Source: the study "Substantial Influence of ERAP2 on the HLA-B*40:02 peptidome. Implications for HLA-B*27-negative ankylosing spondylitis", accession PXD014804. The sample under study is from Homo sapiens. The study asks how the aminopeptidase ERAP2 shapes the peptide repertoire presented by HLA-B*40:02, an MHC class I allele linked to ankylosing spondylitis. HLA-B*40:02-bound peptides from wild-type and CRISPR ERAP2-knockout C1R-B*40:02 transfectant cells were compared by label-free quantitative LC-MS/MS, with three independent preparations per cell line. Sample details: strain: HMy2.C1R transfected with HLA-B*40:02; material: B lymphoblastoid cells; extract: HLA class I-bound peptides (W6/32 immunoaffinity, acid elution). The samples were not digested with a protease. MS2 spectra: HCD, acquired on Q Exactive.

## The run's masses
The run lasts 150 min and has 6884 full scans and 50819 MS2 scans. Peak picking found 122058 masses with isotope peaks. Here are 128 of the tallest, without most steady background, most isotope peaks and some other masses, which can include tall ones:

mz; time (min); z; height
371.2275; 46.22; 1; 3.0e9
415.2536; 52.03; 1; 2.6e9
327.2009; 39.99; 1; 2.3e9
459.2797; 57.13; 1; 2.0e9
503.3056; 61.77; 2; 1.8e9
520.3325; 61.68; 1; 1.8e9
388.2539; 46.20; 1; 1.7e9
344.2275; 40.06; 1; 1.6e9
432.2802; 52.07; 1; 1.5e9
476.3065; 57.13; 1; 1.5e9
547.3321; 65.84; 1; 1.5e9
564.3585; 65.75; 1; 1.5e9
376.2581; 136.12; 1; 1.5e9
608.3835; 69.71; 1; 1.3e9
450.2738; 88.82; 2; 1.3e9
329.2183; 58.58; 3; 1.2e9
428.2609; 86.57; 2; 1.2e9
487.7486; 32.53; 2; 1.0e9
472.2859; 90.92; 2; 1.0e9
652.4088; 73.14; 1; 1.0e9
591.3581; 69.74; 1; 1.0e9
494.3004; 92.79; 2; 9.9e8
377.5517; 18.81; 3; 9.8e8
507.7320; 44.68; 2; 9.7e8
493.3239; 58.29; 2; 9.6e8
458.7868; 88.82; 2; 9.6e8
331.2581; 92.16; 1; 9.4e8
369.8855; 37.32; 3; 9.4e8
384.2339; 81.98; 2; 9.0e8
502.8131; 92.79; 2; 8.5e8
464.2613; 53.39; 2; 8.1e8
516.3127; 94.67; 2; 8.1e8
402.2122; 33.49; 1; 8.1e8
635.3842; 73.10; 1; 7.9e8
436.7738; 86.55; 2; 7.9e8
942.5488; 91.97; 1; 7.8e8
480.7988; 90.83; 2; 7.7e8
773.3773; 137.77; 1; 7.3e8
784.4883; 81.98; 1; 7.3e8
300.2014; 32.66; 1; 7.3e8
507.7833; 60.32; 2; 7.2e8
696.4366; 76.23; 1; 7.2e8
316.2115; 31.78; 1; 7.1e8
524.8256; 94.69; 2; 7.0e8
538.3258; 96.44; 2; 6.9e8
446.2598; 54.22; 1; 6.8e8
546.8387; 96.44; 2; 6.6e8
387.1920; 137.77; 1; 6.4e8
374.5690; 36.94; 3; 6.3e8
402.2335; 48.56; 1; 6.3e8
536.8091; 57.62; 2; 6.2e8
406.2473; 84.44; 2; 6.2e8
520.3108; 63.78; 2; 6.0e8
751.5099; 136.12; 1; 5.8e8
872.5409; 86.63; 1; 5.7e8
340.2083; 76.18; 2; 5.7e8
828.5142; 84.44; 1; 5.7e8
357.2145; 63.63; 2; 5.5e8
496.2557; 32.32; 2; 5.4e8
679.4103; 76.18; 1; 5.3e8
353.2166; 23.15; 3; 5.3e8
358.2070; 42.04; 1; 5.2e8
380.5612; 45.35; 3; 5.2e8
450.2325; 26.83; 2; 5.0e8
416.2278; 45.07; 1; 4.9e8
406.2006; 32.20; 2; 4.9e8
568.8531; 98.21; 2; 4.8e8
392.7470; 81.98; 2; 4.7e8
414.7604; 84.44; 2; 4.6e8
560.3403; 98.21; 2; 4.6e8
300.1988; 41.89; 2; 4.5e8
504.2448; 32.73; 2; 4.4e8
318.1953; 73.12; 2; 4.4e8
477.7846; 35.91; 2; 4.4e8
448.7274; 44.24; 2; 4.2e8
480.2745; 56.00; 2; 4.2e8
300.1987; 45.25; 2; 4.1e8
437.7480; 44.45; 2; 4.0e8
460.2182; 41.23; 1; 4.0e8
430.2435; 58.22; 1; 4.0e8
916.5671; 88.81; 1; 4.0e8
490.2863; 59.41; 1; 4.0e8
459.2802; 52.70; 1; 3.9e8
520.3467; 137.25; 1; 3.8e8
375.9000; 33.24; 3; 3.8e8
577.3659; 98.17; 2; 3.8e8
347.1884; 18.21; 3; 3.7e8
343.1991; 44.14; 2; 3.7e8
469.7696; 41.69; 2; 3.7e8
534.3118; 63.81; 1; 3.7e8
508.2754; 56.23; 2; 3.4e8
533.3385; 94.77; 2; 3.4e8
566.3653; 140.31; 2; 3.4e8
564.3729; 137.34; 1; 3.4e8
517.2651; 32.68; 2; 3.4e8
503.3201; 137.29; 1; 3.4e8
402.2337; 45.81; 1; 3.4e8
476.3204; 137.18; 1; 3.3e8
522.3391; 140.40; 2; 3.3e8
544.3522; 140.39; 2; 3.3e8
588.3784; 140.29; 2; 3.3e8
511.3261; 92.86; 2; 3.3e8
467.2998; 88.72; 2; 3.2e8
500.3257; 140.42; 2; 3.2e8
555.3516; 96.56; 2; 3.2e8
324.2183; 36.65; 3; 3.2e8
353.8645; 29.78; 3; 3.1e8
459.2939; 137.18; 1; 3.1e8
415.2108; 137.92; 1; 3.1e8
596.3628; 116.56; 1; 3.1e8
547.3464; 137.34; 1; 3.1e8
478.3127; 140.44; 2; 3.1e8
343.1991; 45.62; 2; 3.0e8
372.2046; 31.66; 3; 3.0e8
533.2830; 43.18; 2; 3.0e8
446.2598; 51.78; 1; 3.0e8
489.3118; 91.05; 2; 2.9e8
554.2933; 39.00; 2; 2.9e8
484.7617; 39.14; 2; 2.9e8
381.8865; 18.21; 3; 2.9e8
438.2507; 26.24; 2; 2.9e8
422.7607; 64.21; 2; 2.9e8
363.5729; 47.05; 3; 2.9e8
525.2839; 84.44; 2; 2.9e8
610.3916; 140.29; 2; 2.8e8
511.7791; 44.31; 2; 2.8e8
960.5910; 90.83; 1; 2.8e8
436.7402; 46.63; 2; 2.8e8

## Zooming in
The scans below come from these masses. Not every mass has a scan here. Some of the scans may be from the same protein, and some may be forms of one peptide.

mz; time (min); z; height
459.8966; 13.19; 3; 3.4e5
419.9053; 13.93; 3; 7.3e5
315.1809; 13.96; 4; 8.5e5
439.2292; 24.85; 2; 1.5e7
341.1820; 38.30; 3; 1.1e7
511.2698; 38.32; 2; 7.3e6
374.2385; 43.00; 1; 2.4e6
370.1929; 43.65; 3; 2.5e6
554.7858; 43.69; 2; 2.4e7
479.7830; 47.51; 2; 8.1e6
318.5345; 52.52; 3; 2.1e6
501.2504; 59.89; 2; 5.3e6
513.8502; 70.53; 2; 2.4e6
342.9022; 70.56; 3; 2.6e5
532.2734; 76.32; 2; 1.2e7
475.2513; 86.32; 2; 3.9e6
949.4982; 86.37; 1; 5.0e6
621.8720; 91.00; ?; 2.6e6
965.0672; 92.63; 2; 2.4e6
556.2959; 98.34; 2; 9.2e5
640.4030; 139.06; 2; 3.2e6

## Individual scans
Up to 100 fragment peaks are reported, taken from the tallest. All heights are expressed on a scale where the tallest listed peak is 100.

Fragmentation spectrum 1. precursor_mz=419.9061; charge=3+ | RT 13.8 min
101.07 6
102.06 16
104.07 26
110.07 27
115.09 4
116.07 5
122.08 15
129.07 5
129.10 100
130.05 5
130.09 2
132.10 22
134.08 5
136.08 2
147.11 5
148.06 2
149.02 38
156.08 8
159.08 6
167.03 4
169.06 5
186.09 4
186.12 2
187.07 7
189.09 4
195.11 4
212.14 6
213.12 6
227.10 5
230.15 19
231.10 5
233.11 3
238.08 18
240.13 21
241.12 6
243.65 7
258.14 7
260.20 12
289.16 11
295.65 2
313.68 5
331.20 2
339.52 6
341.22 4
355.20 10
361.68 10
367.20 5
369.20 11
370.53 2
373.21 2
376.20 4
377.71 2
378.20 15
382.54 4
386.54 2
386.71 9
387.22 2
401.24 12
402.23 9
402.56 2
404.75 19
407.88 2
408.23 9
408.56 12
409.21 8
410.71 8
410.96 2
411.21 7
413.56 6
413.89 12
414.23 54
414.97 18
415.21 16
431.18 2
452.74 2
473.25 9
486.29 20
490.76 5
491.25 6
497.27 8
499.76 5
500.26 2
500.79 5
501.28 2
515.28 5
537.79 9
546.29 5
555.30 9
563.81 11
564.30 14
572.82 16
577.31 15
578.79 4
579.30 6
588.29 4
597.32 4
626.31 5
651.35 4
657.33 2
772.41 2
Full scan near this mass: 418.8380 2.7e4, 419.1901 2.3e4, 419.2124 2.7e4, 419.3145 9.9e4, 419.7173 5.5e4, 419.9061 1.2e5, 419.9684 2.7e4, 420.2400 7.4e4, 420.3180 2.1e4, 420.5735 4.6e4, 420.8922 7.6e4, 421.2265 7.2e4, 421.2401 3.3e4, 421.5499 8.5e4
Best hit: KEKEKEPEKL
Probability: 0.99
From: Splicing factor 3B subunit 2 (SF3B2, Q13435)
Marked peaks:
- 132.10: y1+ +L
- 260.20: y2+ +K
- 486.29: y4+ +PE
- 243.65: y4++
- 500.79: y8++
- 258.14: b2+ +KE
- 515.28: b4+ +KE
- 386.71: b6++ +KE
- 499.76: b8++ +PE
- 563.81: b9++ +K
- 597.32: y5-H2O+
- 240.13: b2-H2O+
- 241.12: b2-NH3+
- 497.27: b4-H2O+
- 313.68: b5-NH3++
- 377.71: b6-H2O++
- 378.20: b6-NH3++
- 490.76: b8-H2O++
- 491.25: b8-NH3++
- 555.30: b9-NH3++
- 230.15: a2+
- 414.23: p-NH3+++
- 355.20: internal-KEP
- 102.06: imm E

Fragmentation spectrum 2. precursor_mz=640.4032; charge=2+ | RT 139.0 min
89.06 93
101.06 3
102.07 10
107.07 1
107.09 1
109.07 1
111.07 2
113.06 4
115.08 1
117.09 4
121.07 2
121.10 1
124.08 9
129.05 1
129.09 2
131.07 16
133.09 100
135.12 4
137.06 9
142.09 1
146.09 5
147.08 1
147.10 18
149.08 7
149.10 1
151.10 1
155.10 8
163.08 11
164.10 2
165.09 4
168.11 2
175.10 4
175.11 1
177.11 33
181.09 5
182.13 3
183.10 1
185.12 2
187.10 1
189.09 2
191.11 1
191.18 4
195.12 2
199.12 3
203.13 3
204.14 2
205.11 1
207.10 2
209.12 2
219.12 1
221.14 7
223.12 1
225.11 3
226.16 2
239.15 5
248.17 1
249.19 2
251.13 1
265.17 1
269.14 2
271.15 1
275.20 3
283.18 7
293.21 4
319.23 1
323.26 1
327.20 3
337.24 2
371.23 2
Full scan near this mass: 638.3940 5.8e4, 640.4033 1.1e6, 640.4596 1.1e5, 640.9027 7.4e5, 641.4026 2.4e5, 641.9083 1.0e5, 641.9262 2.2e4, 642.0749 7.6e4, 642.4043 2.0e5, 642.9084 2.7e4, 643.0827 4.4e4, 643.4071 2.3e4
Best hit: unknown

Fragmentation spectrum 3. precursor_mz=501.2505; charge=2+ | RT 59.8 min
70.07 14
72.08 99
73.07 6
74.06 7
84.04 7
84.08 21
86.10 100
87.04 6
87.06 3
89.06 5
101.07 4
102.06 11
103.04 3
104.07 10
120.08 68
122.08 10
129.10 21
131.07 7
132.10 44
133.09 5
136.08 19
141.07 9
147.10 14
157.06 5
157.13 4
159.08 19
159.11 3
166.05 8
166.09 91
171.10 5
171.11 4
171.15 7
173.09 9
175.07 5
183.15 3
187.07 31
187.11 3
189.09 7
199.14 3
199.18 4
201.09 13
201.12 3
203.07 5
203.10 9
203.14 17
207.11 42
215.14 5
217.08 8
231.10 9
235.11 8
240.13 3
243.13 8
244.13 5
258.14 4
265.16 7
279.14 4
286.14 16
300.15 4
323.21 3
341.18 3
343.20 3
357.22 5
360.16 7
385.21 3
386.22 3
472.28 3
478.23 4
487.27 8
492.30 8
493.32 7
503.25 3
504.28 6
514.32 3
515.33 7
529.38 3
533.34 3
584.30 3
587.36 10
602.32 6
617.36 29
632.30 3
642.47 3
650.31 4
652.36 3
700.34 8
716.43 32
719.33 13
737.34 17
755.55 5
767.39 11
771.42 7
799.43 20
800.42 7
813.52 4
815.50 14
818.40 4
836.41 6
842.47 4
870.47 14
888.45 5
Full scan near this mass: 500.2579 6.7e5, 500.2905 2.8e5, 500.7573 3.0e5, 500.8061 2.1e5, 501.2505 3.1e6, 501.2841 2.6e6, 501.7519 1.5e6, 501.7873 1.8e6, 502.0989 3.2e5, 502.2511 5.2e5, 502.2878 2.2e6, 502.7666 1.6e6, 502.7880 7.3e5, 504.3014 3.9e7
Best hit: SFDKTASVF
Probability: 0.90
From: THO complex subunit 3 (THOC3, Q96J01)
Marked peaks:
- 166.09: y1+ +F
- 265.16: y2+ +V
- 652.36: y6+
- 767.39: y7+ +D
- 235.11: b2+ +SF
- 478.23: b4+ +DK
- 650.31: b6+ +TA
- 737.34: b7+ +S
- 836.41: b8+ +V
- 632.30: b6-H2O+
- 719.33: b7-H2O+
- 818.40: b8-H2O+
- 207.11: a2+
- 240.13: internal-ASV-H2O
- 258.14: internal-ASV
- 72.08: imm V
- 74.06: imm T
- 84.08: imm K-NH3
- 120.08: imm F

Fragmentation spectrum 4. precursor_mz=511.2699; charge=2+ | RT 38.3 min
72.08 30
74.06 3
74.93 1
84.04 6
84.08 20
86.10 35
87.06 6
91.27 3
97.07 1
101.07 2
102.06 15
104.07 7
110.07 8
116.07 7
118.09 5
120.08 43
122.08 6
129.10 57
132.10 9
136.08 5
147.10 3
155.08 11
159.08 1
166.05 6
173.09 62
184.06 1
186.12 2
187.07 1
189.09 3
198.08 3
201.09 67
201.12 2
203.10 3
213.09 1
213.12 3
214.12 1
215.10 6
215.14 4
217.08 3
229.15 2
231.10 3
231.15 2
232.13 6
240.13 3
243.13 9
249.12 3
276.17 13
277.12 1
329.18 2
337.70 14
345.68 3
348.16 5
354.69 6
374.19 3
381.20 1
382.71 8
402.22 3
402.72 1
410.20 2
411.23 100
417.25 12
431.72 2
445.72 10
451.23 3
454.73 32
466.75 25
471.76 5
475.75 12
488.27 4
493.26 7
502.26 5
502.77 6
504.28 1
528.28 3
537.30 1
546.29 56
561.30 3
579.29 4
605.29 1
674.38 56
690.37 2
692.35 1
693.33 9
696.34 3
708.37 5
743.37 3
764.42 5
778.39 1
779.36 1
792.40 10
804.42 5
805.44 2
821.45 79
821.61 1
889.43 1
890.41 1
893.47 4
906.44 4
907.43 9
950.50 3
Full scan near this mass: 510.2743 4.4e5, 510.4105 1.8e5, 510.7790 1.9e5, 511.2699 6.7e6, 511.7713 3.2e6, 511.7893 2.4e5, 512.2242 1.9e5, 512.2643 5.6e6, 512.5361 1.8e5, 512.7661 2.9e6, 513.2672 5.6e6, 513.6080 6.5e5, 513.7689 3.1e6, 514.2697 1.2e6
Best hit: AEFKEREL
Probability: 0.99
From: Transmembrane protein 131-like (TMEM131L, A2VDJ0)
Marked peaks:
- 132.10: y1+ +L
- 417.25: y3+ +RE
- 546.29: y4+ +E
- 674.38: y5+ +K
- 337.70: y5++
- 821.45: y6+ +F
- 411.23: y6++
- 950.50: y7+ +E
- 475.75: y7++
- 201.09: b2+ +AE
- 348.16: b3+ +F
- 605.29: b5+ +KE
- 381.20: b6++ +R
- 445.72: b7++ +E
- 243.13: y2-H2O+
- 528.28: y4-H2O+
- 329.18: y5-NH3++
- 804.42: y6-NH3+
- 402.22: y6-H2O++
- 402.72: y6-NH3++
- 466.75: y7-H2O++
- 173.09: a2+
- 502.26: p-H2O++
- 249.12: internal-EF-CO
- 276.17: internal-FK
- 277.12: internal-EF
- 84.04: imm E-H2O
- 84.08: imm K-NH3
- 86.10: imm L/I
- 102.06: imm E
- 120.08: imm F

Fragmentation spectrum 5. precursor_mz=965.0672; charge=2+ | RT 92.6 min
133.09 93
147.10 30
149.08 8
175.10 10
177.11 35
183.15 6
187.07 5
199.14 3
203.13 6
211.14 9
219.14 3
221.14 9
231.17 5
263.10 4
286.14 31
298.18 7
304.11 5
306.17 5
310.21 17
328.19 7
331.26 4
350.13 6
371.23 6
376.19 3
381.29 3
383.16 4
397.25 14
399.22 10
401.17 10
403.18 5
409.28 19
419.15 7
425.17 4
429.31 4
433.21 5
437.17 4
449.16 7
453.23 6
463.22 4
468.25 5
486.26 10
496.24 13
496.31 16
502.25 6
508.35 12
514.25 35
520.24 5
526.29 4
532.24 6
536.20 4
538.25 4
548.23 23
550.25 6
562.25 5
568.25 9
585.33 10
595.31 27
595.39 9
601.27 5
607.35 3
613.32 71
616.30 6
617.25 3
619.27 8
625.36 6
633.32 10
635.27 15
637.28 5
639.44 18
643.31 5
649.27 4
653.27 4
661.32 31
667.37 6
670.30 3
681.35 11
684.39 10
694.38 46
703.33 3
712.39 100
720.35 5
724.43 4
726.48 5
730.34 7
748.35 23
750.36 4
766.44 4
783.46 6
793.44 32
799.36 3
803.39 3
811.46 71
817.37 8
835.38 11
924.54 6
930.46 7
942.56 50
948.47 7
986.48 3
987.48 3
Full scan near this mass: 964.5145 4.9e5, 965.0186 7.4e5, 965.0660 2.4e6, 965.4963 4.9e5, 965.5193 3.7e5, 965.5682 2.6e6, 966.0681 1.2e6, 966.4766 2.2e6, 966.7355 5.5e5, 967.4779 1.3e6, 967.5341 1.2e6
Best hit: no reliable match

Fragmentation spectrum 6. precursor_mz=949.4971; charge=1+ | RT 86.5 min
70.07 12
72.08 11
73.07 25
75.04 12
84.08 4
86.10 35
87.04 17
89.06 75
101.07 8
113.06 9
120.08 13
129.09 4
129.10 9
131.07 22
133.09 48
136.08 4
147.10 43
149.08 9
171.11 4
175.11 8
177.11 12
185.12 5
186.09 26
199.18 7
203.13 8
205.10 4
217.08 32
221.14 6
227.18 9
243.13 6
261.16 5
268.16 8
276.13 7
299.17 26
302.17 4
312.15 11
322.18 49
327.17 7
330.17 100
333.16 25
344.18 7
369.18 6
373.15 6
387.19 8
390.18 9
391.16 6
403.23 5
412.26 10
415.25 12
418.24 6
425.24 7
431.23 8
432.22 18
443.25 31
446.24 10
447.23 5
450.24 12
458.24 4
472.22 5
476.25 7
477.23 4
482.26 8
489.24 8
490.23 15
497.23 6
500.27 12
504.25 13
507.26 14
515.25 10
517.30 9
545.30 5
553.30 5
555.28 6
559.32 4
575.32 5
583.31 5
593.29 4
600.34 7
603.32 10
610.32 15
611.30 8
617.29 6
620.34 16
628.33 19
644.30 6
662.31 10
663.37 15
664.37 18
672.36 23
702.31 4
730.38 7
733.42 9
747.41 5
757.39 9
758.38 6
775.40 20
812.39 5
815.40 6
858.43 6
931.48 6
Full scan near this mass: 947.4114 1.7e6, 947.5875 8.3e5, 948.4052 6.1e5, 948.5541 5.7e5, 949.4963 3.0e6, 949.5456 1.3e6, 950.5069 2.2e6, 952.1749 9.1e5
Best hit: SELIGQFGV
Probability: 0.99
From: Endoplasmin (HSP90B1, P14625)
Marked peaks:
- 175.11: y2+ +GV
- 322.18: y3+ +F
- 450.24: y4+ +Q
- 507.26: y5+ +G
- 620.34: y6+ +I
- 733.42: y7+ +L
- 217.08: b2+ +SE
- 330.17: b3+ +L
- 443.25: b4+ +I
- 500.27: b5+ +G
- 628.33: b6+ +Q
- 775.40: b7+ +F
- 432.22: y4-H2O+
- 490.23: y5-NH3+
- 603.32: y6-NH3+
- 425.24: b4-H2O+
- 482.26: b5-H2O+
- 610.32: b6-H2O+
- 611.30: b6-NH3+
- 757.39: b7-H2O+
- 758.38: b7-NH3+
- 815.40: b8-NH3+
- 302.17: a3+
- 415.25: a4+
- 600.34: a6+
- 747.41: a7+
- 931.48: p-H2O+
- 299.17: internal-IGQ
- 333.16: internal-GQF
- 390.18: internal-GQFG
- 412.26: internal-LIGQ
- 446.24: internal-IGQF
- 72.08: imm V
- 86.10: imm L/I
- 101.07: imm Q
- 120.08: imm F

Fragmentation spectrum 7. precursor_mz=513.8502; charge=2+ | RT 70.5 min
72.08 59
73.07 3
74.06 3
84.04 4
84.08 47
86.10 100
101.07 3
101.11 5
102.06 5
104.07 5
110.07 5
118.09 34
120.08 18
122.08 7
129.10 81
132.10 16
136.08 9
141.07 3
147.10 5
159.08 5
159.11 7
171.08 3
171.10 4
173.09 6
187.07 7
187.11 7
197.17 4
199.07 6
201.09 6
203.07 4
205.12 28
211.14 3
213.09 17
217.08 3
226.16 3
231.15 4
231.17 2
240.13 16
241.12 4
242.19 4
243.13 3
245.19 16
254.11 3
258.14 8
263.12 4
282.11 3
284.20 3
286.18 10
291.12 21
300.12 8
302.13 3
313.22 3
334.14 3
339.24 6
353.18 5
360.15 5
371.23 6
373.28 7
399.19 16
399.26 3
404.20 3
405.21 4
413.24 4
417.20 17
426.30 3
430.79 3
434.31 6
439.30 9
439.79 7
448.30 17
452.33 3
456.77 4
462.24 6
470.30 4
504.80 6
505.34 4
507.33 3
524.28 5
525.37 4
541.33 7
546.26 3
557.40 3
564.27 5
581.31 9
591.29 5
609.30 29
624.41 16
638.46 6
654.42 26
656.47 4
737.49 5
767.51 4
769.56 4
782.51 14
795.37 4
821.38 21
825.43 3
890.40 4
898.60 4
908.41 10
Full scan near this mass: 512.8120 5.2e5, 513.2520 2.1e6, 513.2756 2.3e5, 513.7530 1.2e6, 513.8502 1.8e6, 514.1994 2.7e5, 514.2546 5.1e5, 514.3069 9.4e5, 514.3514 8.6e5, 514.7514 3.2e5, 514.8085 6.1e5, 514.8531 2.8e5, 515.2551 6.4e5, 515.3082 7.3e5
Best hit: KEIVAIKIL
Probability: 0.99
From: Homeodomain-interacting protein kinase 1 (HIPK1, Q86Z02)
Marked peaks:
- 132.10: y1+ +L
- 245.19: y2+ +I
- 373.28: y3+ +K
- 557.40: y5+ +AI
- 656.47: y6+ +V
- 769.56: y7+ +I
- 898.60: y8+ +E
- 258.14: b2+ +KE
- 371.23: b3+ +I
- 470.30: b4+ +V
- 541.33: b5+ +A
- 654.42: b6+ +I
- 782.51: b7+ +K
- 448.30: b8++ +I
- 240.13: b2-H2O+
- 241.12: b2-NH3+
- 439.30: b8-H2O++
- 439.79: b8-NH3++
- 101.11: a1+
- 505.34: p-NH3++
- 284.20: internal-IVA
- 313.22: internal-AIK
- 413.24: internal-EIVA
- 426.30: internal-AIKI
- 72.08: imm V
- 84.04: imm E-H2O
- 84.08: imm K-NH3
- 86.10: imm L/I
- 102.06: imm E

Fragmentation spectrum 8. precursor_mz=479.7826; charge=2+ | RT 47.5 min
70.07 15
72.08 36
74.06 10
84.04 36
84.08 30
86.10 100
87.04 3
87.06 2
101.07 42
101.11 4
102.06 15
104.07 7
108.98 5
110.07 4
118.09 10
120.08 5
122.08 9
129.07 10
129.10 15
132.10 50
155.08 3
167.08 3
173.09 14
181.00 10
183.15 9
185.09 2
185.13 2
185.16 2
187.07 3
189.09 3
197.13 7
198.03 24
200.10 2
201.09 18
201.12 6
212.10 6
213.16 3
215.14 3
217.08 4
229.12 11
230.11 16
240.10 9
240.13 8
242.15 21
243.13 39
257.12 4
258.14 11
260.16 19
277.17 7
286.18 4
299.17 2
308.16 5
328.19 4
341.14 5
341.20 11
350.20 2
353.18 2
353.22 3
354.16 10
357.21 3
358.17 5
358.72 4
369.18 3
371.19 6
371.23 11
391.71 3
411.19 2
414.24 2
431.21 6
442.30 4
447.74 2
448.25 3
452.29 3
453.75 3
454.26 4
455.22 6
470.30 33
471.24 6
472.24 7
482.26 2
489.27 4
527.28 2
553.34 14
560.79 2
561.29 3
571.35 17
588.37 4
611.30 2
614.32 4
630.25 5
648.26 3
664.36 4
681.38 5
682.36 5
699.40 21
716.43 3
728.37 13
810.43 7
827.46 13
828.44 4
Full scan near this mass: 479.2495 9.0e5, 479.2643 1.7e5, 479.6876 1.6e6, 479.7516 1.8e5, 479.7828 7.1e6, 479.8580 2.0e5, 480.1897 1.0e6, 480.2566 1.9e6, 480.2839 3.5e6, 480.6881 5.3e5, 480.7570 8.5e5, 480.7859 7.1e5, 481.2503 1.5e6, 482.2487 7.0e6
Best hit: KELVTQQL
Probability: 0.99
From: Protein S100-A13 (S100A13, Q99584)
Marked peaks:
- 132.10: y1+ +L
- 260.16: y2+ +Q
- 489.27: y4+ +TQ
- 258.14: b2+ +KE
- 371.23: b3+ +L
- 470.30: b4+ +V
- 571.35: b5+ +T
- 286.18: b5++
- 699.40: b6+ +Q
- 350.20: b6++
- 827.46: b7+ +Q
- 414.24: b7++
- 242.15: y2-H2O+
- 243.13: y2-NH3+
- 371.19: y3-NH3+
- 472.24: y4-NH3+
- 240.13: b2-H2O+
- 353.22: b3-H2O+
- 452.29: b4-H2O+
- 553.34: b5-H2O+
- 277.17: b5-H2O++
- 341.20: b6-H2O++
- 810.43: b7-NH3+
- 101.11: a1+
- 442.30: a4+
- 185.16: internal-LV-CO
- 201.12: internal-VT
- 212.10: internal-TQ-H2O
- 213.16: internal-LV
- 230.11: internal-TQ
- 257.12: internal-QQ
- 358.17: internal-TQQ
- 72.08: imm V
- 74.06: imm T
- 84.04: imm E-H2O
- 84.08: imm K-NH3
- 86.10: imm L/I
- 101.07: imm Q
- 102.06: imm E

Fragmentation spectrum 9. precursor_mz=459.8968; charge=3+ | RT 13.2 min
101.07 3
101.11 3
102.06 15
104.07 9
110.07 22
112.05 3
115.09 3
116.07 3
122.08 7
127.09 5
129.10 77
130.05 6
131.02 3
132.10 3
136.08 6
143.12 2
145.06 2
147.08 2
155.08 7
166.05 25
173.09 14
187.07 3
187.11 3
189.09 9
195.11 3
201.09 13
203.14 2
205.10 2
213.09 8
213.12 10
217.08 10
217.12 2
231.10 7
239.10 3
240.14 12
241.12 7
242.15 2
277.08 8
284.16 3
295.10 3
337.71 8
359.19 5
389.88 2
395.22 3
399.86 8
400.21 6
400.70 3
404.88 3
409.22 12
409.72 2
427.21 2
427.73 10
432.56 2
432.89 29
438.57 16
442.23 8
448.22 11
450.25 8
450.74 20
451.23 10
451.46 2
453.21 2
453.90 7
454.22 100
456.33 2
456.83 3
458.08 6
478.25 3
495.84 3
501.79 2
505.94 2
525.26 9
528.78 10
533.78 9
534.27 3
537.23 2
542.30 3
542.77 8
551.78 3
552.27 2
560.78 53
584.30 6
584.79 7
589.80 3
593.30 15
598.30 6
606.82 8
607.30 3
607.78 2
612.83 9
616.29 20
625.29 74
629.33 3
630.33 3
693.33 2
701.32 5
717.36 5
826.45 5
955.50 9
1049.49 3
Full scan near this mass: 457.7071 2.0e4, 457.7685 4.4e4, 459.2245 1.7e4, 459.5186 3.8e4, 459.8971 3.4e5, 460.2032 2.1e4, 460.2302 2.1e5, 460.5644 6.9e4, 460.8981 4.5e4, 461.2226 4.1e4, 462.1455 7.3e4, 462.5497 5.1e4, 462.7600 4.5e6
Best hit: KEAENIRNKEM(ox)
Probability: 0.99
From: Kinesin-like protein KIF20B (KIF20B, Q96Q89)
Marked peaks:
- 166.05: y1+ +M(ox)
- 295.10: y2+ +E
- 537.23: y4+ +NK
- 693.33: y5+ +R
- 1049.49: y8+ +ENI
- 525.26: y8++
- 560.78: y9++ +A
- 625.29: y10++ +E
- 955.50: b8+
- 478.25: b8++
- 542.30: b9++ +K
- 606.82: b10++ +E
- 231.10: y2-CH4SO+
- 277.08: y2-H2O+
- 359.19: y3-CH4SO+
- 629.33: y5-CH4SO+
- 528.78: y9-CH4SO++
- 593.30: y10-CH4SO++
- 616.29: y10-H2O++
- 240.14: b2-H2O+
- 241.12: b2-NH3+
- 598.30: b10-NH3++
- 101.11: a1+
- 438.57: p-CH4SO+++
- 453.90: p-H2O+++
- 454.22: p-NH3+++
- 102.06: imm E

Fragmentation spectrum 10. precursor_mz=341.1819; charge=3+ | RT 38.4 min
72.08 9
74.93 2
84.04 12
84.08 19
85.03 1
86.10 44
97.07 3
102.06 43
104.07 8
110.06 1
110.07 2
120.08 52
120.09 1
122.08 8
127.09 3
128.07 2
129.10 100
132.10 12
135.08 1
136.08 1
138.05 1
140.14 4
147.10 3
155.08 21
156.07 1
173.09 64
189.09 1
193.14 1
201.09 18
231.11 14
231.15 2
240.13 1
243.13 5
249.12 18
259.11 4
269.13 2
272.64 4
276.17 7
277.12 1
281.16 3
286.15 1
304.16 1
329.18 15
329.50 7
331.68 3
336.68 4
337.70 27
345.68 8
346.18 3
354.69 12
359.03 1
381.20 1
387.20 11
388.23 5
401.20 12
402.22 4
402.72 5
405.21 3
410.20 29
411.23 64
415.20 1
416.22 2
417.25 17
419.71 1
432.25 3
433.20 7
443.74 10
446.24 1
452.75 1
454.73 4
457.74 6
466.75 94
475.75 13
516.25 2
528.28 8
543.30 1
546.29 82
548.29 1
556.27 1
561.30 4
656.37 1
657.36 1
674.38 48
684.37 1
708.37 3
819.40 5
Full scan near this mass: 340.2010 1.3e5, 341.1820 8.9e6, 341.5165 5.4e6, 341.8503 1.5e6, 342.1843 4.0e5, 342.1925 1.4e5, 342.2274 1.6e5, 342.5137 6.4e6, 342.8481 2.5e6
The same neutral mass as scan 4, at another charge and at about the same time. Recurring here: that scan's b6++, y1+, y3+, y4+, y5+, y5++, y6++ and y7++.
Best hit: AEFKEREL
Probability: 0.99
From: Transmembrane protein 131-like (TMEM131L, A2VDJ0)
Marked peaks:
- 132.10: y1+ +L
- 417.25: y3+ +RE
- 546.29: y4+ +E
- 674.38: y5+ +K
- 337.70: y5++
- 411.23: y6++ +F
- 475.75: y7++ +E
- 201.09: b2+ +AE
- 381.20: b6++
- 243.13: y2-H2O+
- 528.28: y4-H2O+
- 656.37: y5-H2O+
- 657.36: y5-NH3+
- 329.18: y5-NH3++
- 402.22: y6-H2O++
- 402.72: y6-NH3++
- 466.75: y7-H2O++
- 173.09: a2+
- 249.12: internal-EF-CO
- 259.11: internal-EF-H2O
- 276.17: internal-FK
- 277.12: internal-EF
- 286.15: internal-ER
- 387.20: internal-EFK-H2O
- 405.21: internal-EFK
- 415.20: internal-ERE
- 84.04: imm E-H2O
- 84.08: imm K-NH3
- 86.10: imm L/I
- 102.06: imm E
- 120.08: imm F

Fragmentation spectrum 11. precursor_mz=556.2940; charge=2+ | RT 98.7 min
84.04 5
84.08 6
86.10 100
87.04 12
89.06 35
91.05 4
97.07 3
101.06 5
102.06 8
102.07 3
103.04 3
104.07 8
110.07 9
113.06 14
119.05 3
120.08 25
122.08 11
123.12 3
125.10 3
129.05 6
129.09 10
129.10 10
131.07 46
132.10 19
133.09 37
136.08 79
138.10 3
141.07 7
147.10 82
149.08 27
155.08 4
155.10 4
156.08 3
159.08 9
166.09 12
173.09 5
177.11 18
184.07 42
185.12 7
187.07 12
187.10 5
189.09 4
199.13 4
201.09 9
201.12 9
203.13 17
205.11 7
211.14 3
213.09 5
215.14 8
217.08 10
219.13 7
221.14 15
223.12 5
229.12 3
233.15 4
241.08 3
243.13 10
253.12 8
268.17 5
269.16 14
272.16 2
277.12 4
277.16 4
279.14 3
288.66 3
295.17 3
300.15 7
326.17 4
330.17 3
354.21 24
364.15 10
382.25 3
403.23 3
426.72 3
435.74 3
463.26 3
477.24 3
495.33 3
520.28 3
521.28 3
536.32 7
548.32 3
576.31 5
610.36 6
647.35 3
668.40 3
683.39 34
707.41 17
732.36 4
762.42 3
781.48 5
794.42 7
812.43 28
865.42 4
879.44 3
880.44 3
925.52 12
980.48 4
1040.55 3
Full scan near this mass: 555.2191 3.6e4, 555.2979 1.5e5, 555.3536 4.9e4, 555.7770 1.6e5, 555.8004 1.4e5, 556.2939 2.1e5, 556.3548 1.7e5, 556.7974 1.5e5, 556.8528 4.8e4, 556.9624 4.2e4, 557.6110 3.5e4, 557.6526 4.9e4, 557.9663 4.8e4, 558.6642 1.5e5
Best hit: ADLEFRFTL
Probability: 0.99
From: Transmembrane protein 131-like (TMEM131L, A2VDJ0)
Marked peaks:
- 132.10: y1+ +L
- 233.15: y2+ +T
- 536.32: y4+ +RF
- 683.39: y5+ +F
- 812.43: y6+ +E
- 925.52: y7+ +L
- 463.26: y7++
- 1040.55: y8+ +D
- 187.07: b2+ +AD
- 300.15: b3+ +L
- 732.36: b6+ +EFR
- 879.44: b7+ +F
- 980.48: b8+ +T
- 215.14: y2-H2O+
- 794.42: y6-H2O+
- 159.08: a2+
- 272.16: a3+
- 84.04: imm E-H2O
- 86.10: imm L/I
- 102.06: imm E
- 120.08: imm F

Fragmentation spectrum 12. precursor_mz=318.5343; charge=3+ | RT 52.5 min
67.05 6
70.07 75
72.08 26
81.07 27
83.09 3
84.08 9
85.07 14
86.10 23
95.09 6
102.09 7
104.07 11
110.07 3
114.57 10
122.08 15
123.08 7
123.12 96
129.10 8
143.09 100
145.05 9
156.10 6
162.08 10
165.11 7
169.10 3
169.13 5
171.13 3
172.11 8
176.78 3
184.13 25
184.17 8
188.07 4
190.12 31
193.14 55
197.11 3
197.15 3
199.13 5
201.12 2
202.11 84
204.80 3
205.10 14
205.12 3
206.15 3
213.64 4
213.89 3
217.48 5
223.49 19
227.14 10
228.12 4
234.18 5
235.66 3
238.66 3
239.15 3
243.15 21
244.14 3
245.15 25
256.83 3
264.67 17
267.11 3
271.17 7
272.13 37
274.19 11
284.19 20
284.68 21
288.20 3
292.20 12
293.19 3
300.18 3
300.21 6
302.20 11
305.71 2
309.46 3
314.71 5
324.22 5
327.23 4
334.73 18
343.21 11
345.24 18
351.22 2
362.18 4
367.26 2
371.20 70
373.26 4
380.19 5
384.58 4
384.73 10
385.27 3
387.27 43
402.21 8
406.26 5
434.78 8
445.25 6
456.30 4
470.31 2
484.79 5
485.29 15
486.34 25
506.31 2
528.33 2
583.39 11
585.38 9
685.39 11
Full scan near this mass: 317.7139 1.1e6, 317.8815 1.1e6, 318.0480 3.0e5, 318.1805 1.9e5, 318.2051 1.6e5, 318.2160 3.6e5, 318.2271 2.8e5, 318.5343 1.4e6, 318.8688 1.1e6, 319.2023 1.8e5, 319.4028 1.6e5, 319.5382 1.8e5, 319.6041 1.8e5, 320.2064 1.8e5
Best hit: RDVPVVRL
Probability: 0.98
From: Exostosin-2 (EXT2, Q93063)
Marked peaks:
- 288.20: y2+ +RL
- 387.27: y3+ +V
- 486.34: y4+ +V
- 583.39: y5+ +P
- 292.20: y5++
- 272.13: b2+ +RD
- 371.20: b3+ +V
- 271.17: y2-NH3+
- 343.21: a3+
- 70.07: imm P
- 72.08: imm V
- 86.10: imm L/I

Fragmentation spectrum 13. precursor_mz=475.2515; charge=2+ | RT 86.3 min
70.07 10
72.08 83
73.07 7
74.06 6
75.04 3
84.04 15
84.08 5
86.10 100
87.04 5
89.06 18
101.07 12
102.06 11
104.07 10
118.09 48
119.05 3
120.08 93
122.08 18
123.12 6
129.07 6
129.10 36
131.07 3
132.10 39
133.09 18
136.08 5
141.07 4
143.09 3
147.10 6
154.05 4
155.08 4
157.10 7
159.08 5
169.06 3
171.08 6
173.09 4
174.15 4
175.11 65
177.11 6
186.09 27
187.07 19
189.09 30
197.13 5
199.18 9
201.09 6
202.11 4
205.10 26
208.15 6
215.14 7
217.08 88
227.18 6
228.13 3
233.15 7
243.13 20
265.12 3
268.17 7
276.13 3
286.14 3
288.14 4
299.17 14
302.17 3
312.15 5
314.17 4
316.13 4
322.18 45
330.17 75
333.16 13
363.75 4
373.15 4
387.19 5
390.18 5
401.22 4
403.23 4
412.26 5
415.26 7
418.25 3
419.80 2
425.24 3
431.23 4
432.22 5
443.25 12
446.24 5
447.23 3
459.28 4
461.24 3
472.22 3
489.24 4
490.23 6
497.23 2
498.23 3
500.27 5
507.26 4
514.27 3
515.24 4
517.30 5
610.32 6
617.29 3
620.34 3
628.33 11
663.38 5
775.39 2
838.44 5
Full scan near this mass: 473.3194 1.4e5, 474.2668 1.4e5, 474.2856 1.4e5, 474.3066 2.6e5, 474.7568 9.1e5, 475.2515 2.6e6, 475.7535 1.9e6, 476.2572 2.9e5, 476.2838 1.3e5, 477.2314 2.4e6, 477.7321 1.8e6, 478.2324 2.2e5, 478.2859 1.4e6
Same neutral mass as scan 6, in a different charge state and at about the same time. The peaks in common include scan 6's b4+, b5+, b6+, b7+, y2+, y3+, y5+ and y6+.
Best hit: SELIGQFGV
Probability: 0.99
From: Endoplasmin (HSP90B1, P14625)
Marked peaks:
- 118.09: y1+ +V
- 175.11: y2+ +G
- 322.18: y3+ +F
- 507.26: y5+ +GQ
- 620.34: y6+ +I
- 217.08: b2+ +SE
- 330.17: b3+ +L
- 443.25: b4+ +I
- 500.27: b5+ +G
- 628.33: b6+ +Q
- 775.39: b7+ +F
- 157.10: y2-H2O+
- 490.23: y5-NH3+
- 312.15: b3-H2O+
- 425.24: b4-H2O+
- 610.32: b6-H2O+
- 189.09: a2+
- 302.17: a3+
- 415.26: a4+
- 186.09: internal-GQ
- 199.18: internal-LI-CO
- 205.10: internal-FG
- 215.14: internal-EL-CO
- 227.18: internal-LI
- 243.13: internal-EL
- 276.13: internal-QF
- 299.17: internal-IGQ
- 333.16: internal-GQF
- 390.18: internal-GQFG
- 412.26: internal-LIGQ
- 446.24: internal-IGQF
- 72.08: imm V
- 84.04: imm E-H2O
- 86.10: imm L/I
- 101.07: imm Q
- 102.06: imm E
- 120.08: imm F

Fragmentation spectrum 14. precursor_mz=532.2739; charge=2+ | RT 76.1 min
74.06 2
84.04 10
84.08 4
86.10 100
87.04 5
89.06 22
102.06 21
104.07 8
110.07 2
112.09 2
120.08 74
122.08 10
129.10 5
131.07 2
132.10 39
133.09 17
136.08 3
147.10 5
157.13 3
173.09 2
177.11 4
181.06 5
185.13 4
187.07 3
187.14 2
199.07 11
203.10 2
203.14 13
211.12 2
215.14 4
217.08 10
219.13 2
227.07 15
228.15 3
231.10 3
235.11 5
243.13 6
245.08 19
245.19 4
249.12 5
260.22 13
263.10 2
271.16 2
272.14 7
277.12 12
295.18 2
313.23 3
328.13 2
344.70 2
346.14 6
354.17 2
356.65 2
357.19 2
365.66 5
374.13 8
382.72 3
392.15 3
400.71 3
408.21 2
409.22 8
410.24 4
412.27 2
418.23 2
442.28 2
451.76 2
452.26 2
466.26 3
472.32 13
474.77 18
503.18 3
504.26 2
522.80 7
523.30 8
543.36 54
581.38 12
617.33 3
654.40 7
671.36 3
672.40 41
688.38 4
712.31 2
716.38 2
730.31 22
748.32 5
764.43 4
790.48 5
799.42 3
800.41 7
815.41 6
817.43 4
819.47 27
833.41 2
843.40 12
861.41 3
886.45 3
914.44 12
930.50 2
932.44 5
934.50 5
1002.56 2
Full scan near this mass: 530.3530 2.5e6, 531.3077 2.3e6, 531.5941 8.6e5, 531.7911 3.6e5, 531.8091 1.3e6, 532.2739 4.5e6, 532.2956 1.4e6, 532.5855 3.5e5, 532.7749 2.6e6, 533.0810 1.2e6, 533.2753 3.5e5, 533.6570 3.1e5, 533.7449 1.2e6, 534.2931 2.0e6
Best hit: EDFEARIAL
Probability: 0.99
From: NADH dehydrogenase [ubiquinone] 1 alpha subcomplex subunit 13 (NDUFA13, Q9P0J0)
Marked peaks:
- 132.10: y1+ +L
- 203.14: y2+ +A
- 472.32: y4+ +RI
- 543.36: y5+ +A
- 672.40: y6+ +E
- 819.47: y7+ +F
- 410.24: y7++
- 934.50: y8+ +D
- 245.08: b2+ +ED
- 392.15: b3+ +F
- 748.32: b6+ +EAR
- 861.41: b7+ +I
- 932.44: b8+ +A
- 185.13: y2-H2O+
- 654.40: y6-H2O+
- 227.07: b2-H2O+
- 374.13: b3-H2O+
- 503.18: b4-H2O+
- 730.31: b6-H2O+
- 365.66: b6-H2O++
- 843.40: b7-H2O+
- 914.44: b8-H2O+
- 102.06: a1+
- 217.08: a2+
- 833.41: a7+
- 228.15: internal-AR
- 235.11: internal-DF-CO
- 249.12: internal-FE-CO
- 263.10: internal-DF
- 277.12: internal-FE
- 357.19: internal-EAR
- 412.27: internal-ARIA
- 504.26: internal-FEAR
- 84.04: imm E-H2O
- 86.10: imm L/I
- 112.09: imm R-NH3
- 120.08: imm F

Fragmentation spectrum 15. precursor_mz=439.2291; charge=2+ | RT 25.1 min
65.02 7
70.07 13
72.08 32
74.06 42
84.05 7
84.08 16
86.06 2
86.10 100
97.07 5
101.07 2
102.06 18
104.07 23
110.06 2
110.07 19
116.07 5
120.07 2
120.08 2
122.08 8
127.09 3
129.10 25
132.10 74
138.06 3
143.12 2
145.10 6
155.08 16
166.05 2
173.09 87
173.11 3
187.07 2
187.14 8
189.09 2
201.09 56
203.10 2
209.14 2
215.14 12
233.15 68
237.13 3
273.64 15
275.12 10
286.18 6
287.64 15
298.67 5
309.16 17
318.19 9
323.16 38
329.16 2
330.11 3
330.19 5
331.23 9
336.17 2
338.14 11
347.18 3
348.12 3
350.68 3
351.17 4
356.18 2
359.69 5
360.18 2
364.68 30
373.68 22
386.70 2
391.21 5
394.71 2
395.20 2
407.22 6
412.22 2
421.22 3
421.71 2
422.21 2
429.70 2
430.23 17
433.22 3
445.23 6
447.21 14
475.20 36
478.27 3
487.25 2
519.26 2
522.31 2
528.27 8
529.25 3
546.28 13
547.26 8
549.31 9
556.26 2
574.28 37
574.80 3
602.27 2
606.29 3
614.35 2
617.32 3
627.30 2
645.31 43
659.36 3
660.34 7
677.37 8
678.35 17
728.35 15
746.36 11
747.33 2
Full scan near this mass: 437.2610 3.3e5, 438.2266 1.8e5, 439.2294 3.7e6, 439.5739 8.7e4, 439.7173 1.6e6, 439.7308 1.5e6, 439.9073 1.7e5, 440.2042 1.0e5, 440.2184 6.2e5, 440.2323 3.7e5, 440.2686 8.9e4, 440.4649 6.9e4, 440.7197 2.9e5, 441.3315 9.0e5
Best hit: AEHHVATL
Probability: 0.99
From: Cell division cycle protein 20 homolog (CDC20, Q12834)
Marked peaks:
- 132.10: y1+ +L
- 233.15: y2+ +T
- 677.37: y6+
- 201.09: b2+ +AE
- 338.14: b3+ +H
- 475.20: b4+ +H
- 574.28: b5+ +V
- 287.64: b5++
- 645.31: b6+ +A
- 323.16: b6++
- 746.36: b7+ +T
- 373.68: b7++
- 215.14: y2-H2O+
- 286.18: y3-H2O+
- 522.31: y5-H2O+
- 659.36: y6-H2O+
- 330.19: y6-H2O++
- 394.71: y7-H2O++
- 556.26: b5-H2O+
- 627.30: b6-H2O+
- 728.35: b7-H2O+
- 364.68: b7-H2O++
- 173.09: a2+
- 447.21: a4+
- 617.32: a6+
- 430.23: p-H2O++
- 209.14: internal-HV-CO
- 237.13: internal-HV
- 275.12: internal-HH
- 445.23: internal-HHVA
- 72.08: imm V
- 74.06: imm T
- 84.05: imm E-H2O
- 86.10: imm L/I
- 102.06: imm E
- 110.07: imm H
Further peaks fit a co-eluting peptide: AEEAM(ox)KAL (2+, m/z 439.72): y3+ 331.23, y4+ 478.27, y5+ 549.31, y6+ 678.35, b7+ 747.33

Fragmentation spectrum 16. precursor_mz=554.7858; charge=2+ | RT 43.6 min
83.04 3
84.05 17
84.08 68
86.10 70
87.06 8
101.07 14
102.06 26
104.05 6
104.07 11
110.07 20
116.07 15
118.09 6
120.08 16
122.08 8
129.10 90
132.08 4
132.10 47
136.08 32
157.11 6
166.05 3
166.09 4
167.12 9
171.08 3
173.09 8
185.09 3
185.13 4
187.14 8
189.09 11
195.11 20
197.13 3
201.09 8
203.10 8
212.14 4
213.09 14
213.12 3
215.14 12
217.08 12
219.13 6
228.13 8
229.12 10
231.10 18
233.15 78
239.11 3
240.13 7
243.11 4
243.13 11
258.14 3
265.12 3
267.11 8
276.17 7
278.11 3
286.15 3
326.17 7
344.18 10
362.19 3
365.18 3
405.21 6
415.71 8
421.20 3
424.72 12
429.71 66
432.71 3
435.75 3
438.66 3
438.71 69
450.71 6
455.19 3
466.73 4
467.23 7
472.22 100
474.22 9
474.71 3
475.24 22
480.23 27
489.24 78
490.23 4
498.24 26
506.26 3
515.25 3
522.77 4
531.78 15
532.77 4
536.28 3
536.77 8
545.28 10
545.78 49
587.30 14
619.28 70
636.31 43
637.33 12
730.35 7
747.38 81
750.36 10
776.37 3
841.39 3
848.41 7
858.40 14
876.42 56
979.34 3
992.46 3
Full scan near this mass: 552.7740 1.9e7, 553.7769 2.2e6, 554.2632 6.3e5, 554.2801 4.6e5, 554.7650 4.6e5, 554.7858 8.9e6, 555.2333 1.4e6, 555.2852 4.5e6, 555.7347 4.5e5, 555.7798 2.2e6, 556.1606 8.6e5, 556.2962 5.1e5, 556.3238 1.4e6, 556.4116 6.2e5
Best hit: READFKETL
Probability: 0.99
From: Kinesin-like protein KIF20B (KIF20B, Q96Q89)
Marked peaks:
- 132.10: y1+ +L
- 233.15: y2+ +T
- 362.19: y3+ +E
- 286.15: b2+ +RE
- 472.22: b4+ +AD
- 619.28: b5+ +F
- 747.38: b6+ +K
- 876.42: b7+ +E
- 438.71: b7++
- 489.24: b8++ +T
- 215.14: y2-H2O+
- 344.18: y3-H2O+
- 455.19: b4-NH3+
- 730.35: b6-NH3+
- 365.18: b6-H2O++
- 858.40: b7-H2O+
- 429.71: b7-H2O++
- 480.23: b8-H2O++
- 545.78: p-H2O++
- 173.09: internal-EA-CO
- 201.09: internal-EA
- 203.10: internal-ET-CO
- 213.09: internal-ET-H2O
- 231.10: internal-ET
- 240.13: internal-KE-H2O
- 258.14: internal-KE
- 276.17: internal-FK
- 405.21: internal-FKE
- 506.26: internal-FKET
- 84.05: imm E-H2O
- 84.08: imm K-NH3
- 86.10: imm L/I
- 102.06: imm E
- 120.08: imm F

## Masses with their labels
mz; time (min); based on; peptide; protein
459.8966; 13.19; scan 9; KEAENIRNKEM(ox); KIF20B
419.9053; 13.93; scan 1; KEKEKEPEKL; SF3B2
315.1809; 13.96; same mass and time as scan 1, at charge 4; KEKEKEPEKL; SF3B2
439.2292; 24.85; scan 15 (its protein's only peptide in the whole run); AEHHVATL; CDC20 (rests on one peptide)
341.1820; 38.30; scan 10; AEFKEREL; TMEM131L
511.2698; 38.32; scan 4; AEFKEREL; TMEM131L
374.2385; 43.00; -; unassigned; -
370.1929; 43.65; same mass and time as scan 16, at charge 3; READFKETL; KIF20B
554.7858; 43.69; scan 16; READFKETL; KIF20B
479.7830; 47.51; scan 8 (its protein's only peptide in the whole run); KELVTQQL; S100A13 (rests on one peptide)
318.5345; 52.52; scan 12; RDVPVVRL; EXT2
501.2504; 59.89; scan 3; SFDKTASVF; THOC3
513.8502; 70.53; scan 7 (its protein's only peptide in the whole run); KEIVAIKIL; HIPK1 (rests on one peptide)
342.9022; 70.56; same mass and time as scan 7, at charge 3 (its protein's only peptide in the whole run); KEIVAIKIL; HIPK1 (rests on one peptide)
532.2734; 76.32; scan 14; EDFEARIAL; NDUFA13
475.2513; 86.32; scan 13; SELIGQFGV; HSP90B1
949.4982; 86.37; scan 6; SELIGQFGV; HSP90B1
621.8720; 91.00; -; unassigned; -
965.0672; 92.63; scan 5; unassigned; -
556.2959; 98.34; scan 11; ADLEFRFTL; TMEM131L
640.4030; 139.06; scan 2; unassigned; -

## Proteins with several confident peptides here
- Scans 4, 10 and 11: 2 peptides of Transmembrane protein 131-like (TMEM131L, A2VDJ0). These scans cover residues 837-845 and 1097-1104 of its 1609 residues.
- Scans 9 and 16: 2 peptides of Kinesin-like protein KIF20B (KIF20B, Q96Q89). These scans cover residues 616-624 and 1474-1484 of its 1820 residues.